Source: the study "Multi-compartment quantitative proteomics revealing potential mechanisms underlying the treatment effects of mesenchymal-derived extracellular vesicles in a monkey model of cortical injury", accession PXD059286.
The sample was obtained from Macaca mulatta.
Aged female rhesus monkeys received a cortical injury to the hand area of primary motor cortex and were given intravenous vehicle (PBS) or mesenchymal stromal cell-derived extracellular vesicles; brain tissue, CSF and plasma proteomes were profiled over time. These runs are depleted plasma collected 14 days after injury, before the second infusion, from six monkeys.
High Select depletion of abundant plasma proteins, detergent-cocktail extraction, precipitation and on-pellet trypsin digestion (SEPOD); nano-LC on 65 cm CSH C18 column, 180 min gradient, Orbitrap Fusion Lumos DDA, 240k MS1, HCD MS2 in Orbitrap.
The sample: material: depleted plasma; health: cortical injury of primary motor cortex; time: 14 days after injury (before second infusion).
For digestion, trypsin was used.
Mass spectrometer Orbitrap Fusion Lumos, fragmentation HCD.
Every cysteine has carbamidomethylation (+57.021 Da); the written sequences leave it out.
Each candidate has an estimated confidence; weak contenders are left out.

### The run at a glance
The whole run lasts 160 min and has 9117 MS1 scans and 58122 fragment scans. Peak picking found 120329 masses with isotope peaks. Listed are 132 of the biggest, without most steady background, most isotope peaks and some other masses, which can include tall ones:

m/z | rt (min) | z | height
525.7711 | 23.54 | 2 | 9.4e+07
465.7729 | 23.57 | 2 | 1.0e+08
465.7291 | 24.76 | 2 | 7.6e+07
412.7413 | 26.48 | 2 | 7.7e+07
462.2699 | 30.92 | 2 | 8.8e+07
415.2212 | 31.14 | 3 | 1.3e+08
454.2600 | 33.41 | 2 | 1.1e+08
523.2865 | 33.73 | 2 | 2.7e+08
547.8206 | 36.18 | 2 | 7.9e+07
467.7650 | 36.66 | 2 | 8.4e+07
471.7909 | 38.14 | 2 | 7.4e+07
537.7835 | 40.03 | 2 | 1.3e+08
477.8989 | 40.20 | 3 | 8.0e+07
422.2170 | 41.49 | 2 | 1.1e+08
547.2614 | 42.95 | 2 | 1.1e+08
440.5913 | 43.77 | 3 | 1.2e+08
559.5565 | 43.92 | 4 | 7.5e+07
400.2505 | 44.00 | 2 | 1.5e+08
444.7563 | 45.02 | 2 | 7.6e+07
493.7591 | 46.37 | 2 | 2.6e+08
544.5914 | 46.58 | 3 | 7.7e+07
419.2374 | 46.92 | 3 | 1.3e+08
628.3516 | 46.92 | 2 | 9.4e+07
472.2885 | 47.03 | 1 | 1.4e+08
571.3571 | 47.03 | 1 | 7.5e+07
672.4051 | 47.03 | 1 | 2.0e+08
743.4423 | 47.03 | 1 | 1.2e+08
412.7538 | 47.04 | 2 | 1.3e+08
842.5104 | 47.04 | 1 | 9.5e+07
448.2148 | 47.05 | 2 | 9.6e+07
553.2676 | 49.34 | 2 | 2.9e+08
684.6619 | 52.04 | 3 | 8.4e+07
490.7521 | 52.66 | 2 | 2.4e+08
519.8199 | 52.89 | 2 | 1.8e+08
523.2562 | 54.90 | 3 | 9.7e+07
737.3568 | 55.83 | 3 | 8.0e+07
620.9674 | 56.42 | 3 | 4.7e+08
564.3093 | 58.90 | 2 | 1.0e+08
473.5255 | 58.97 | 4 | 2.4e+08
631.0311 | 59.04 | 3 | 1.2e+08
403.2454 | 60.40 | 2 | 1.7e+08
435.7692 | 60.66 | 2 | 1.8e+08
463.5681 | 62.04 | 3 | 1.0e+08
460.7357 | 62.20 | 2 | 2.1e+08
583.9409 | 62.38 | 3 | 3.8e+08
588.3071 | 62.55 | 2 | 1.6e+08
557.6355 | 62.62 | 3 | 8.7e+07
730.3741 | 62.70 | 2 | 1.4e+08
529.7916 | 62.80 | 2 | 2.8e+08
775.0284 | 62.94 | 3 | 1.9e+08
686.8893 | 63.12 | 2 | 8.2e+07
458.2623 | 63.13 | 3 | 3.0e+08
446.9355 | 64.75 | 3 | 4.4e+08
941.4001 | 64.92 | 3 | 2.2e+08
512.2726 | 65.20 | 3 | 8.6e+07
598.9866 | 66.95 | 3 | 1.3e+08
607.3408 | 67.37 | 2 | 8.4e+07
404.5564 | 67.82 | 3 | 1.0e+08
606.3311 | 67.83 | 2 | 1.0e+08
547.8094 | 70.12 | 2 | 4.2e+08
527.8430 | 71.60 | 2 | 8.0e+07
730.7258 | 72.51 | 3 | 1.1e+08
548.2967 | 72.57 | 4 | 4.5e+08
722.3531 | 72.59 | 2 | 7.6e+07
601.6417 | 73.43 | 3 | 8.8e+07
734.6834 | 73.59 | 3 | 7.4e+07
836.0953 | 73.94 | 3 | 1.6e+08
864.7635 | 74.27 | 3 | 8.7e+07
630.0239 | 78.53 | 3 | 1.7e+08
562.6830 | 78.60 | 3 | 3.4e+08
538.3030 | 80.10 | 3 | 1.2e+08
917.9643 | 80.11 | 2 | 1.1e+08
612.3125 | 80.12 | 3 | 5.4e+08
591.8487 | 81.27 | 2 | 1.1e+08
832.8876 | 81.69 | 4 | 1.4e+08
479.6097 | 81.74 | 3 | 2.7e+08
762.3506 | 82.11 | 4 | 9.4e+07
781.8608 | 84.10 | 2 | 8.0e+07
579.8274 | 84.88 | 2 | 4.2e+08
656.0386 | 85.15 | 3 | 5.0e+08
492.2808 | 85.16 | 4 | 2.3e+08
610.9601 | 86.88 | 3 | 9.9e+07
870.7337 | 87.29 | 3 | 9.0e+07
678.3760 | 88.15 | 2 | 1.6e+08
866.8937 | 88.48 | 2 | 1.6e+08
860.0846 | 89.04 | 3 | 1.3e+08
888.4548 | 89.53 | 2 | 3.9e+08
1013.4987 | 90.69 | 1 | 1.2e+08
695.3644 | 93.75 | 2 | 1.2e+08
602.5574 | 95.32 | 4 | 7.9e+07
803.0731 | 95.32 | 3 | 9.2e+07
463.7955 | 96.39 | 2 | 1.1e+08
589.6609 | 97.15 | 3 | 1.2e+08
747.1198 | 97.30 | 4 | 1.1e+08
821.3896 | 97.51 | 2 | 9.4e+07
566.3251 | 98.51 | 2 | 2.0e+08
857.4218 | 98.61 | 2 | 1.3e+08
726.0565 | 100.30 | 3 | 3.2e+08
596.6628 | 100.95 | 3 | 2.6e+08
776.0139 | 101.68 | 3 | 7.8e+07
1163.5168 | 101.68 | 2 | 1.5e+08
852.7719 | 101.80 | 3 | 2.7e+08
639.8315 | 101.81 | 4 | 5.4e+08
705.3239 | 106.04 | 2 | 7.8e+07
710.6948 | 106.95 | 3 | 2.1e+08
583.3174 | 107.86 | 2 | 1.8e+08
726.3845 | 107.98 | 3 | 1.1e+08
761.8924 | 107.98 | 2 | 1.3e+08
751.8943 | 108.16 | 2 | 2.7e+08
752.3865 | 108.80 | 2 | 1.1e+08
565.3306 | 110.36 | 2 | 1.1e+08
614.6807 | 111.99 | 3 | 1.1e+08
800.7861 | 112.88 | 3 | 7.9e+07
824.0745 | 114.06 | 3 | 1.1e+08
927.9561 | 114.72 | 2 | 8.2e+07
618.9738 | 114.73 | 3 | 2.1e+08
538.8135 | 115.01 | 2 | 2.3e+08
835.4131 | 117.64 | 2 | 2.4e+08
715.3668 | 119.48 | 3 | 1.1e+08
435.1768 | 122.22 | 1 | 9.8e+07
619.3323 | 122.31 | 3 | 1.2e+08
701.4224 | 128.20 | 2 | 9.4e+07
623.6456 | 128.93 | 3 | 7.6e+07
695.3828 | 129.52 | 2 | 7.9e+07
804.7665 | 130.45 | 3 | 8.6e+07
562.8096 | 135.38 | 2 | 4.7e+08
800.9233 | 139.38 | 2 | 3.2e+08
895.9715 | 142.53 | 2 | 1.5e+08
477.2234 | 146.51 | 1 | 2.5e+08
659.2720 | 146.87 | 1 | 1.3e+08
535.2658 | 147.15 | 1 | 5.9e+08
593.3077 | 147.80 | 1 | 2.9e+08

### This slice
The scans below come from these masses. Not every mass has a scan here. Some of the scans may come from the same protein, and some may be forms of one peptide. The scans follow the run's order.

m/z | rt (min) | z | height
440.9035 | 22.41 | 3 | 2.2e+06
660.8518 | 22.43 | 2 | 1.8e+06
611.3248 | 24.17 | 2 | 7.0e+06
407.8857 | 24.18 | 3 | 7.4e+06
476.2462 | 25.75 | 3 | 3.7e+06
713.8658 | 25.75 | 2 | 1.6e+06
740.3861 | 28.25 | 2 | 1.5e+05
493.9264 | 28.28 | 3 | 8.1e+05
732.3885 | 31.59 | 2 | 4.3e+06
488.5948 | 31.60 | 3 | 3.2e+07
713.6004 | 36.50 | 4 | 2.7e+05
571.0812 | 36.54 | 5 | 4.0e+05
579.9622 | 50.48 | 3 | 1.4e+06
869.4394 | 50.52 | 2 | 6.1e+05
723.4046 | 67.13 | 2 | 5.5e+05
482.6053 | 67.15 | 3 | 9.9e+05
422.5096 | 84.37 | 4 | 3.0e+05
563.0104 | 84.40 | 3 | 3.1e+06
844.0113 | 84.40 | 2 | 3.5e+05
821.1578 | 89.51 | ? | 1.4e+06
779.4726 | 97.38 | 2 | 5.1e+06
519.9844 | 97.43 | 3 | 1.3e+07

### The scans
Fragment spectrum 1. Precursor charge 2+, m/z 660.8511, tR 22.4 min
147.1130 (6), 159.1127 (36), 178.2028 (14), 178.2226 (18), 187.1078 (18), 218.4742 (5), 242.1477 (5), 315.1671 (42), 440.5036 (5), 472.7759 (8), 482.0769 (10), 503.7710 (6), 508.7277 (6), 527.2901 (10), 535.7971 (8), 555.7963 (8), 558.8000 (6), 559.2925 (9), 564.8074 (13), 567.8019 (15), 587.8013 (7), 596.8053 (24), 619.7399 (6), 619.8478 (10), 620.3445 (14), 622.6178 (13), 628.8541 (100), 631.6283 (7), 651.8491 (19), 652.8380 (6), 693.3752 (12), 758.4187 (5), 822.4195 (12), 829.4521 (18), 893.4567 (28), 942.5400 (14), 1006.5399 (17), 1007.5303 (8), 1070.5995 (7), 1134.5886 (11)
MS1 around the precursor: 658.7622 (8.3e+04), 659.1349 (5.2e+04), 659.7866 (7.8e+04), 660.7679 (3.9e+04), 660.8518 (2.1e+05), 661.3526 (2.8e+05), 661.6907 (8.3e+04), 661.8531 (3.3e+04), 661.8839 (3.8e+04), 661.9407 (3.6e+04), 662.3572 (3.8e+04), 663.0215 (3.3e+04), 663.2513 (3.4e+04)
Best candidate: SVQLAEKRM(ox)DK (99%)
Source protein: Complement C3 (C3, H9EXI6)
Peak labels: y1 at 147.1130 | a2 at 159.1127 | b2 at 187.1078 | b3 at 315.1671 | y8++ at 503.7710 | y9-H2O++ at 558.8000 | y9-NH3++ at 559.2925 | y9++ at 567.8019 | b10++ at 587.8013 | prec-CH4SO++ at 628.8541 | prec-H2O++ at 651.8491 | y5 at 693.3752 | y6-CH4SO at 758.4187 | y6 at 822.4195 | y7-CH4SO at 829.4521 | y7 at 893.4567 | y8-CH4SO at 942.5400 | y8 at 1006.5399 | y9-CH4SO at 1070.5995 | y9 at 1134.5886

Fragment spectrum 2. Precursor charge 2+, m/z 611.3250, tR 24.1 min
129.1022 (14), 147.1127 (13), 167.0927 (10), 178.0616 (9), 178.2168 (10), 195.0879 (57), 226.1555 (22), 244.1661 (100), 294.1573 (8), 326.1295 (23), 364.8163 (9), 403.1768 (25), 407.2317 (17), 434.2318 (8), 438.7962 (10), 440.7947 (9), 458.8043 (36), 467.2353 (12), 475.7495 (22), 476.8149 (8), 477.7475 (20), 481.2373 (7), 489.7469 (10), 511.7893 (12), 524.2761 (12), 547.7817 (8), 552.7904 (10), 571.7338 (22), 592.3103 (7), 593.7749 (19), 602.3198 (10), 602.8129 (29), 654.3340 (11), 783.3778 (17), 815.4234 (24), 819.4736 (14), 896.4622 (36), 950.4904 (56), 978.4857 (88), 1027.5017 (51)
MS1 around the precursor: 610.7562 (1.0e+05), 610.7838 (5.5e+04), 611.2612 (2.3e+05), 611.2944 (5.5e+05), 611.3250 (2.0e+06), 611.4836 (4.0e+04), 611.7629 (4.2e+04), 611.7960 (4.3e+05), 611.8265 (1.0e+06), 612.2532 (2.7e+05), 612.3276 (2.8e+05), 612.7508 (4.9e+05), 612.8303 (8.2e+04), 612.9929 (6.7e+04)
Best candidate: RMDKVGQYPK (99%)
Source protein: Complement C3 (C3, H9EXI6)
Peak labels: y1-H2O at 129.1022 | y1 at 147.1127 | y2-H2O at 226.1555 | y2 at 244.1661 | b3 at 403.1768 | y3 at 407.2317 | b8-NH3++ at 481.2373 | b8++ at 489.7469 | y5 at 592.3103 | prec-H2O++ at 602.3198 | prec-NH3++ at 602.8129 | b7 at 815.4234 | y7 at 819.4736 | a8 at 950.4904 | b8 at 978.4857
Probable second peptide in the scan: GHMLENHVER [z=2] - b2 at 195.0879 | b3 at 326.1295 | y5 at 654.3340 | y6 at 783.3778 | y7 at 896.4622 | y8 at 1027.5017

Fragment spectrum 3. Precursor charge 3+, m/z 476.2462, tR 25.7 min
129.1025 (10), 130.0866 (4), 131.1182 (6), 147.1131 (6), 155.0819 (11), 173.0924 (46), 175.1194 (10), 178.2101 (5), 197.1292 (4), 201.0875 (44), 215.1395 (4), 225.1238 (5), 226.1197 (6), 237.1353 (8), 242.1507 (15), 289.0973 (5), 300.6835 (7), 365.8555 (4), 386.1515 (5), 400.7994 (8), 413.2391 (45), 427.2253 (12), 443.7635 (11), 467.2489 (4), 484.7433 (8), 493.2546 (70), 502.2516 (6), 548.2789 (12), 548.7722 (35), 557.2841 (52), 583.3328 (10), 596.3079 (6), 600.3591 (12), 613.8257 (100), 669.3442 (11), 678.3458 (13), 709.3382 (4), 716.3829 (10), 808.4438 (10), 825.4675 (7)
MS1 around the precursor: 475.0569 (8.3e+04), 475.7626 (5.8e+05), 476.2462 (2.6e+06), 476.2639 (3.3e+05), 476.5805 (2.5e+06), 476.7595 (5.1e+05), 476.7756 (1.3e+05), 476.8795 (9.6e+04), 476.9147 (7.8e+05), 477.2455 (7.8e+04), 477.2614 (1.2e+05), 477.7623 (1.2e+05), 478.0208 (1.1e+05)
Best candidate: AELQCPQPATRR (99%)
Source protein: Complement C3 (C3, H9EXI6)
Peak labels: a2 at 173.0924 | y1 at 175.1194 | b2 at 201.0875 | internal-PQ at 226.1197 | internal-LQ at 242.1507 | internal-QC at 289.0973 | y5++ at 300.6835 | internal-QCP at 386.1515 | y7++ at 413.2391 | y8-NH3++ at 484.7433 | y8++ at 493.2546 | y9-H2O++ at 548.2789 | y9-NH3++ at 548.7722 | y9++ at 557.2841 | y5-NH3 at 583.3328 | y5 at 600.3591 | y10++ at 613.8257 | y11-H2O++ at 669.3442 | y11++ at 678.3458 | y7-NH3 at 808.4438 | y7 at 825.4675

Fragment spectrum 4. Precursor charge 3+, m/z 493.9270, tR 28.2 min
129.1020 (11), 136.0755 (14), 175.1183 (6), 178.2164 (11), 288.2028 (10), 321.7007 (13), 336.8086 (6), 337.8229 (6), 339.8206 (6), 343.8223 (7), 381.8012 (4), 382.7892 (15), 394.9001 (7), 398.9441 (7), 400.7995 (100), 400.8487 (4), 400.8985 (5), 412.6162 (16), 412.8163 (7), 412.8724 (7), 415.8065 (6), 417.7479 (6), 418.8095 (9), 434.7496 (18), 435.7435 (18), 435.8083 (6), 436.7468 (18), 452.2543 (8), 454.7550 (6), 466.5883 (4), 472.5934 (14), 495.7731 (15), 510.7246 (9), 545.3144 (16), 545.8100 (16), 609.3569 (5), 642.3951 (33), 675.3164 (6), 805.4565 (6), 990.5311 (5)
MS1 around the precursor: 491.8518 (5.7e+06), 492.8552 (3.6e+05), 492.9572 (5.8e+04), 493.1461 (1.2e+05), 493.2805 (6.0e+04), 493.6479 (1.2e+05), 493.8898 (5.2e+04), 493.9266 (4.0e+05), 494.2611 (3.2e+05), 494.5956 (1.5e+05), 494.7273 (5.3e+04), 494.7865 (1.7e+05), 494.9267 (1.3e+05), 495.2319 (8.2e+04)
Best candidate: M(ox)DKVGQYPKELR (99%)
Source protein: Complement C3 (C3, H9EXI6)
Peak labels: imm(Y) at 136.0755 | y1 at 175.1183 | y2 at 288.2028 | y5++ at 321.7007 | prec-CH4SO+++ at 472.5934 | y8++ at 495.7731 | y9++ at 545.3144 | y10++ at 609.3569 | y5 at 642.3951 | b6 at 675.3164 | y6 at 805.4565 | y8 at 990.5311

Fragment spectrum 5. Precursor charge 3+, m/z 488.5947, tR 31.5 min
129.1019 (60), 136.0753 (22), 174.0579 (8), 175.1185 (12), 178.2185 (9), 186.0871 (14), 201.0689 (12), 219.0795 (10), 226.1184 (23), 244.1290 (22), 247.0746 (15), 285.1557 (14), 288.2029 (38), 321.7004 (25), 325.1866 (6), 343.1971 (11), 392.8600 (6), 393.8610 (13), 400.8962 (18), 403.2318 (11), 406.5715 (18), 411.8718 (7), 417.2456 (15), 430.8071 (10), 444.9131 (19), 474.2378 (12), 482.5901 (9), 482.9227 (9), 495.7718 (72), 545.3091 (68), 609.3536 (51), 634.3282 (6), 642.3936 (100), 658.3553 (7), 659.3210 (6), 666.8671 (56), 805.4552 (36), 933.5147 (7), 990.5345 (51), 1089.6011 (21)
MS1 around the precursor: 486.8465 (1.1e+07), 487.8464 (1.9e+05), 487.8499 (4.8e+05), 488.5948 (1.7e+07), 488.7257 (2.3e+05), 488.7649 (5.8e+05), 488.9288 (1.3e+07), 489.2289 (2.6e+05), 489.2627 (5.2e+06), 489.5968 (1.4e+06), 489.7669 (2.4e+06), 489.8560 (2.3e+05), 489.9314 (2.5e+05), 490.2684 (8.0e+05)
Against scan 4, the neutral mass is about 16.00 Da lighter. Shared peaks include that scan's y2, y5, y5++, y6, y8, y8++, y9++ and y10++. Moved by the same mass: scan 4's b6 to 659.3210.
Best candidate: MDKVGQYPKELR (99%)
Source protein: Complement C3 (C3, H9EXI6)
Peak labels: imm(Y) at 136.0753 | y1 at 175.1185 | internal-GQ at 186.0871 | a2 at 219.0795 | internal-DK at 244.1290 | b2 at 247.0746 | internal-VGQ at 285.1557 | y2 at 288.2029 | y5++ at 321.7004 | internal-DKV at 343.1971 | y6++ at 403.2318 | y10+++ at 406.5715 | y3 at 417.2456 | y11+++ at 444.9131 | b4 at 474.2378 | prec-H2O+++ at 482.5901 | prec-NH3+++ at 482.9227 | y8++ at 495.7718 | y9++ at 545.3091 | y10++ at 609.3536 | y5 at 642.3936 | y11-NH3++ at 658.3553 | b6 at 659.3210 | y11++ at 666.8671 | y6 at 805.4552 | y7 at 933.5147 | y8 at 990.5345 | y9 at 1089.6011

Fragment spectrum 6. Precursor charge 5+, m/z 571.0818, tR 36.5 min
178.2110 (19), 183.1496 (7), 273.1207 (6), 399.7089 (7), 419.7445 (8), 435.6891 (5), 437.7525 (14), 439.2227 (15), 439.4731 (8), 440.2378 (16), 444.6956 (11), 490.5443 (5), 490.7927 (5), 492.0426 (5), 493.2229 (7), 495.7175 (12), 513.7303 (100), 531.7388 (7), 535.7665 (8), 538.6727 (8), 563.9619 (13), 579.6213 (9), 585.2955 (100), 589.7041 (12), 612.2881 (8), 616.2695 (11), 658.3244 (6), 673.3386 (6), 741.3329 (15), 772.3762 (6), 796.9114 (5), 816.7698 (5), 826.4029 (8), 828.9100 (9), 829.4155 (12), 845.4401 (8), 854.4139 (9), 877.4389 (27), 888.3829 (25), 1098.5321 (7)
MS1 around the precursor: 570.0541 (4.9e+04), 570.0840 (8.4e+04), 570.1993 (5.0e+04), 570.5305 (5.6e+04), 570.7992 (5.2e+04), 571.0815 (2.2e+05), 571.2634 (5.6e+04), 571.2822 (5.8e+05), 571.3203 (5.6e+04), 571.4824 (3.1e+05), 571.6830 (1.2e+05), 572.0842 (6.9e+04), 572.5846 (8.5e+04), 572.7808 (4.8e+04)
Best candidate: SGQSEDRQPLPGQQM(ox)TLKIEGDHGAR (90%)
Source protein: Complement C3 (C3, H9EXI6)
Peak labels: b3 at 273.1207 | b8-H2O++ at 435.6891 | y4 at 440.2378 | b8++ at 444.6956 | b9++ at 493.2229 | y16+++ at 585.2955 | y6 at 612.2881 | y7 at 741.3329 | y15-CH4SO++ at 796.9114 | y15++ at 828.9100 | y15++ 13C at 829.4155 | y16-CH4SO++ at 845.4401 | y8 at 854.4139 | y16++ at 877.4389 | b8 at 888.3829

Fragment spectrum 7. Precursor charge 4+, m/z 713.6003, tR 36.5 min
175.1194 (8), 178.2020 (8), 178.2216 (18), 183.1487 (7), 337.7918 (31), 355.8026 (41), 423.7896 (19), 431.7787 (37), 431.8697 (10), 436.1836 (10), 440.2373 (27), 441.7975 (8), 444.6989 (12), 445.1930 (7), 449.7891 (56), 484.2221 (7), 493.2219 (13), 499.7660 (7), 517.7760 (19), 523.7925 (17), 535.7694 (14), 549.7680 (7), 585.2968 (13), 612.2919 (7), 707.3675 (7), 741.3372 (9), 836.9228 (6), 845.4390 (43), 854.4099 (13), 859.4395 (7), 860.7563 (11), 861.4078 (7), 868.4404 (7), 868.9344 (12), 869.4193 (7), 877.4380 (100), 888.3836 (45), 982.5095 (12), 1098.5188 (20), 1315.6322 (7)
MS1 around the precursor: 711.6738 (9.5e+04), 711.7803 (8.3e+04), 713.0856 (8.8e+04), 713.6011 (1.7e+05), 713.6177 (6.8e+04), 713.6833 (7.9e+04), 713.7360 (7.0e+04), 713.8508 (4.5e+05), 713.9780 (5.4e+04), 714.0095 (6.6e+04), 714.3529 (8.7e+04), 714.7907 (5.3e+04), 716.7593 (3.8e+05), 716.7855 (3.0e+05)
The same neutral mass as scan 6, at another charge and at about the same time. The peaks in common include scan 6's b8++, b9++, y4, y6, y7, y8, y16++ and y16+++.
Best candidate: SGQSEDRQPLPGQQM(ox)TLKIEGDHGAR (90%)
Source protein: Complement C3 (C3, H9EXI6)
Peak labels: y1 at 175.1194 | b8-NH3++ at 436.1836 | y4 at 440.2373 | b8++ at 444.6989 | b9-H2O++ at 484.2221 | b9++ at 493.2219 | b10++ at 549.7680 | y16+++ at 585.2968 | y6 at 612.2919 | y7 at 741.3372 | y16-CH4SO++ at 845.4390 | y8 at 854.4099 | y16-H2O++ at 868.4404 | y16-NH3++ at 868.9344 | b24+++ at 869.4193 | y16++ at 877.4380 | b8 at 888.3836 | y9 at 982.5095 | b10 at 1098.5188

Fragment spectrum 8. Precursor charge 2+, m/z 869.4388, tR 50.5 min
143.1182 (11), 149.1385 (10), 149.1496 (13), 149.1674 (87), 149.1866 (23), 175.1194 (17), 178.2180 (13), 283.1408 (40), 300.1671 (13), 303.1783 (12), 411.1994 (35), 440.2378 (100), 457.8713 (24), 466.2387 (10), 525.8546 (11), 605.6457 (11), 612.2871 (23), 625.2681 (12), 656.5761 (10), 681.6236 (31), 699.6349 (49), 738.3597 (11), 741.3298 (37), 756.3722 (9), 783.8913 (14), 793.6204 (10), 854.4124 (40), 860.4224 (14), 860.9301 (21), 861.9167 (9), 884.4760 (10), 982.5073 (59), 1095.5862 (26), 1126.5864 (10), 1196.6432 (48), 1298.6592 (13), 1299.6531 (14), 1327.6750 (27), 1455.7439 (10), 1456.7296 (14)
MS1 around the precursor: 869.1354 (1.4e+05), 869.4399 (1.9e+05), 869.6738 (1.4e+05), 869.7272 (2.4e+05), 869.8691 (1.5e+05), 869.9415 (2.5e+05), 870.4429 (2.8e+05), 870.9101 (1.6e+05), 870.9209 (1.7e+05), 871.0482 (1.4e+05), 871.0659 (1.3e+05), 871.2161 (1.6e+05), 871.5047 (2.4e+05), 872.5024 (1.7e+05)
Against scan 7, this peptide measures about 1113.51 Da lighter. The peaks in common include that scan's y1, y4, y6, y7, y8 and y9.
Best candidate: PGQQMTLKIEGDHGAR (99%)
Source protein: Complement C3 (C3, H9EXI6)
Peak labels: y1 at 175.1194 | b3 at 283.1408 | y3 at 303.1783 | b4 at 411.1994 | y4 at 440.2378 | y6 at 612.2871 | b7-H2O at 738.3597 | y7 at 741.3298 | b7 at 756.3722 | y14-NH3++ at 783.8913 | y8 at 854.4124 | prec-NH3++ at 860.9301 | b8 at 884.4760 | y9 at 982.5073 | y10 at 1095.5862 | b10 at 1126.5864 | y11 at 1196.6432 | y12 at 1327.6750 | y13 at 1455.7439

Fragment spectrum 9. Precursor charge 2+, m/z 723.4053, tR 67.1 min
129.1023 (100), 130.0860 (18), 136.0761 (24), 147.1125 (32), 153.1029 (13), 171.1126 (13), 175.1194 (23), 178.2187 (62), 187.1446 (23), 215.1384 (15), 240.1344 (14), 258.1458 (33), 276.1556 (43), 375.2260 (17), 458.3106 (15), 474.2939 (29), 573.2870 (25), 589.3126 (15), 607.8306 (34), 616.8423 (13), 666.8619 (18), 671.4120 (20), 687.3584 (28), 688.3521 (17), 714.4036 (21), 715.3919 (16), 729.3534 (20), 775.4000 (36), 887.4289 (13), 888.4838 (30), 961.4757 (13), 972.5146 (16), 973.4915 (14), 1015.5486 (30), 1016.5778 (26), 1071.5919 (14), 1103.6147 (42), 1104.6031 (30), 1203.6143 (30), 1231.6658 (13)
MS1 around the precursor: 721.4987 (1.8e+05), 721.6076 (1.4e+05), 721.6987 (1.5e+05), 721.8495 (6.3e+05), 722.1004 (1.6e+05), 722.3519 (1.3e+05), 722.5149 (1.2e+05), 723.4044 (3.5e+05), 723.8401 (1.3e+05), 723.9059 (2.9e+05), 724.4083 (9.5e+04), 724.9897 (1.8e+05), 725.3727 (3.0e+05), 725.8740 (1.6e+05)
Best candidate: LTQSKIWDVVEK (99%)
Source protein: Complement C3 (C3, H9EXI6)
Peak labels: y1-H2O at 129.1023 | y1-NH3 at 130.0860 | y1 at 147.1125 | a2 at 187.1446 | b2 at 215.1384 | y2-H2O at 258.1458 | y2 at 276.1556 | y3 at 375.2260 | y4 at 474.2939 | y5 at 589.3126 | y10-NH3++ at 607.8306 | y11++ at 666.8619 | b6 at 671.4120 | prec-H2O++ at 714.4036 | y6 at 775.4000 | y7 at 888.4838 | b8 at 972.5146 | y8 at 1016.5778 | b9 at 1071.5919 | y9 at 1103.6147 | y10 at 1231.6658

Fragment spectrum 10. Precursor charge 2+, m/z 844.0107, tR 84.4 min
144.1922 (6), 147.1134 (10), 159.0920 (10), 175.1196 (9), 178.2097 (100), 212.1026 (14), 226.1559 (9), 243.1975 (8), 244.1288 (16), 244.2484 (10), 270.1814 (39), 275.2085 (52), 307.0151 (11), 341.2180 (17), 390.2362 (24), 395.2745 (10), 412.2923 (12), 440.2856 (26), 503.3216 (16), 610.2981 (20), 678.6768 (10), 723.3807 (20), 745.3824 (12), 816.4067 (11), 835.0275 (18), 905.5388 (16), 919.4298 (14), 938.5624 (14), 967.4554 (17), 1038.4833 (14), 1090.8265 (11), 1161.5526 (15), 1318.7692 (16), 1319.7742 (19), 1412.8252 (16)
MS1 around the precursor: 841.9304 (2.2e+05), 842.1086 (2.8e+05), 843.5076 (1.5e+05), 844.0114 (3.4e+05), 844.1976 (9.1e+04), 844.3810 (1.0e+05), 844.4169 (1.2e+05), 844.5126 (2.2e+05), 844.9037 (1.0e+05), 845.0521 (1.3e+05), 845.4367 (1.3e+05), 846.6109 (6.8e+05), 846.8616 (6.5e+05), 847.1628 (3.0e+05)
Best candidate: VGLVAVDKGVFVLN(deam)KK (99%)
Source protein: Complement C3 (C3, H9EXI6)
Peak labels: y1 at 147.1134 | b3 at 270.1814 | y2 at 275.2085 | internal-GLVA at 341.2180 | y3 at 390.2362 | a5 at 412.2923 | b5 at 440.2856 | y4 at 503.3216 | y8 at 905.5388 | b10 at 938.5624 | y12 at 1318.7692 | y12 13C at 1319.7742 | b14 at 1412.8252

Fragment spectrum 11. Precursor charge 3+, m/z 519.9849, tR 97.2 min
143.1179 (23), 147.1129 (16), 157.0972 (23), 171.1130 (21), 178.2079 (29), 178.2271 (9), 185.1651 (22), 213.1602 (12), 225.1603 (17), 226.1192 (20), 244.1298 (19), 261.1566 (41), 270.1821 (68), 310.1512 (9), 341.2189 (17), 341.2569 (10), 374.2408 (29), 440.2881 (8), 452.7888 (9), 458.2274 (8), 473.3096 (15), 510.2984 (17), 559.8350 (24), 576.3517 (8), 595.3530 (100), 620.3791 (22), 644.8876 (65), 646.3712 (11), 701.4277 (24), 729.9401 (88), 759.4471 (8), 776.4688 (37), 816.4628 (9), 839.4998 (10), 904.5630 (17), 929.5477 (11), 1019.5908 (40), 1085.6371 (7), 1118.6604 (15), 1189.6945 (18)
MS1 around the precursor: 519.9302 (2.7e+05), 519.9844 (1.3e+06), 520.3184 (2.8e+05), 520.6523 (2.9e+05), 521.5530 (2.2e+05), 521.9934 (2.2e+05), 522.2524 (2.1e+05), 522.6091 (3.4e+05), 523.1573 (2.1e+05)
Compared with scan 10, the neutral mass is about 129.07 Da lighter. Recurring here: that scan's b3, b5 and y1. Shifted by that mass: that scan's y3 to 261.1566 (y2 here), y4 to 374.2408 (y3 here), y8 to 776.4688 (y7 here), y12 to 1189.6945 (y11 here).
Best candidate: VGLVAVDKGVFVLNK (99%)
Source protein: Complement C3 (C3, H9EXI6)
Peak labels: internal-GL-CO at 143.1179 | y1 at 147.1129 | b2 at 157.0972 | internal-GL at 171.1130 | internal-LV-CO at 185.1651 | internal-LV at 213.1602 | y2-NH3 at 244.1298 | y2 at 261.1566 | b3 at 270.1821 | internal-GLVA at 341.2189 | y3 at 374.2408 | b5 at 440.2881 | y8++ at 452.7888 | y4 at 473.3096 | y9++ at 510.2984 | y10++ at 559.8350 | y11++ at 595.3530 | y5 at 620.3791 | y12++ at 644.8876 | y13++ at 701.4277 | y14++ at 729.9401 | y7-NH3 at 759.4471 | y7 at 776.4688 | b9 at 839.4998 | y8 at 904.5630 | y9 at 1019.5908 | b11 at 1085.6371 | y10 at 1118.6604 | y11 at 1189.6945

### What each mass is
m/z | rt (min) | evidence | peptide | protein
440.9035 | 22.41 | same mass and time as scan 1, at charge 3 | SVQLAEKRM(ox)DK | Complement C3 (H9EXI6)
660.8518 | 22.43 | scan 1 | SVQLAEKRM(ox)DK | Complement C3 (H9EXI6)
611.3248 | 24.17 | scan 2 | RMDKVGQYPK | Complement C3 (H9EXI6)
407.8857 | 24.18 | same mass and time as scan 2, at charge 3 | RMDKVGQYPK | Complement C3 (H9EXI6)
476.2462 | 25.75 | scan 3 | AELQCPQPATRR | Complement C3 (H9EXI6)
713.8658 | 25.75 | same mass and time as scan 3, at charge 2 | AELQCPQPATRR | Complement C3 (H9EXI6)
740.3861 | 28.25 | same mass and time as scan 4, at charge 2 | M(ox)DKVGQYPKELR | Complement C3 (H9EXI6)
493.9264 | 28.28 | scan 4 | M(ox)DKVGQYPKELR | Complement C3 (H9EXI6)
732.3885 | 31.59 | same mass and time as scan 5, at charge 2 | MDKVGQYPKELR | Complement C3 (H9EXI6)
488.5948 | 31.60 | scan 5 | MDKVGQYPKELR | Complement C3 (H9EXI6)
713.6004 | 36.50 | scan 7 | SGQSEDRQPLPGQQM(ox)TLKIEGDHGAR | Complement C3 (H9EXI6)
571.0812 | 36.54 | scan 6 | SGQSEDRQPLPGQQM(ox)TLKIEGDHGAR | Complement C3 (H9EXI6)
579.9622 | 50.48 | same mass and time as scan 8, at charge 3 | PGQQMTLKIEGDHGAR | Complement C3 (H9EXI6)
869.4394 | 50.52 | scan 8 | PGQQMTLKIEGDHGAR | Complement C3 (H9EXI6)
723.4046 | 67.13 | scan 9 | LTQSKIWDVVEK | Complement C3 (H9EXI6)
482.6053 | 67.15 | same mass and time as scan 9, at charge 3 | LTQSKIWDVVEK | Complement C3 (H9EXI6)
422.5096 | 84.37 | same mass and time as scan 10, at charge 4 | VGLVAVDKGVFVLN(deam)KK | Complement C3 (H9EXI6)
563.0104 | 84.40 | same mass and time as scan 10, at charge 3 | VGLVAVDKGVFVLN(deam)KK | Complement C3 (H9EXI6)
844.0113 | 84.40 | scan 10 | VGLVAVDKGVFVLN(deam)KK | Complement C3 (H9EXI6)
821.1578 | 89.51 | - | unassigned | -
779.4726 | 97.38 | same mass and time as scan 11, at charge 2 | VGLVAVDKGVFVLNK | Complement C3 (H9EXI6)
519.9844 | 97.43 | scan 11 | VGLVAVDKGVFVLNK | Complement C3 (H9EXI6)

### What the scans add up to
- Scans 1, 2, 3, 4, 5, 6, 7, 8, 9, 10 and 11: 9 peptides of Complement C3 (C3, H9EXI6). These scans cover residues 567-608, 611-622, 658-669 and 672-691 of its 1663 residues.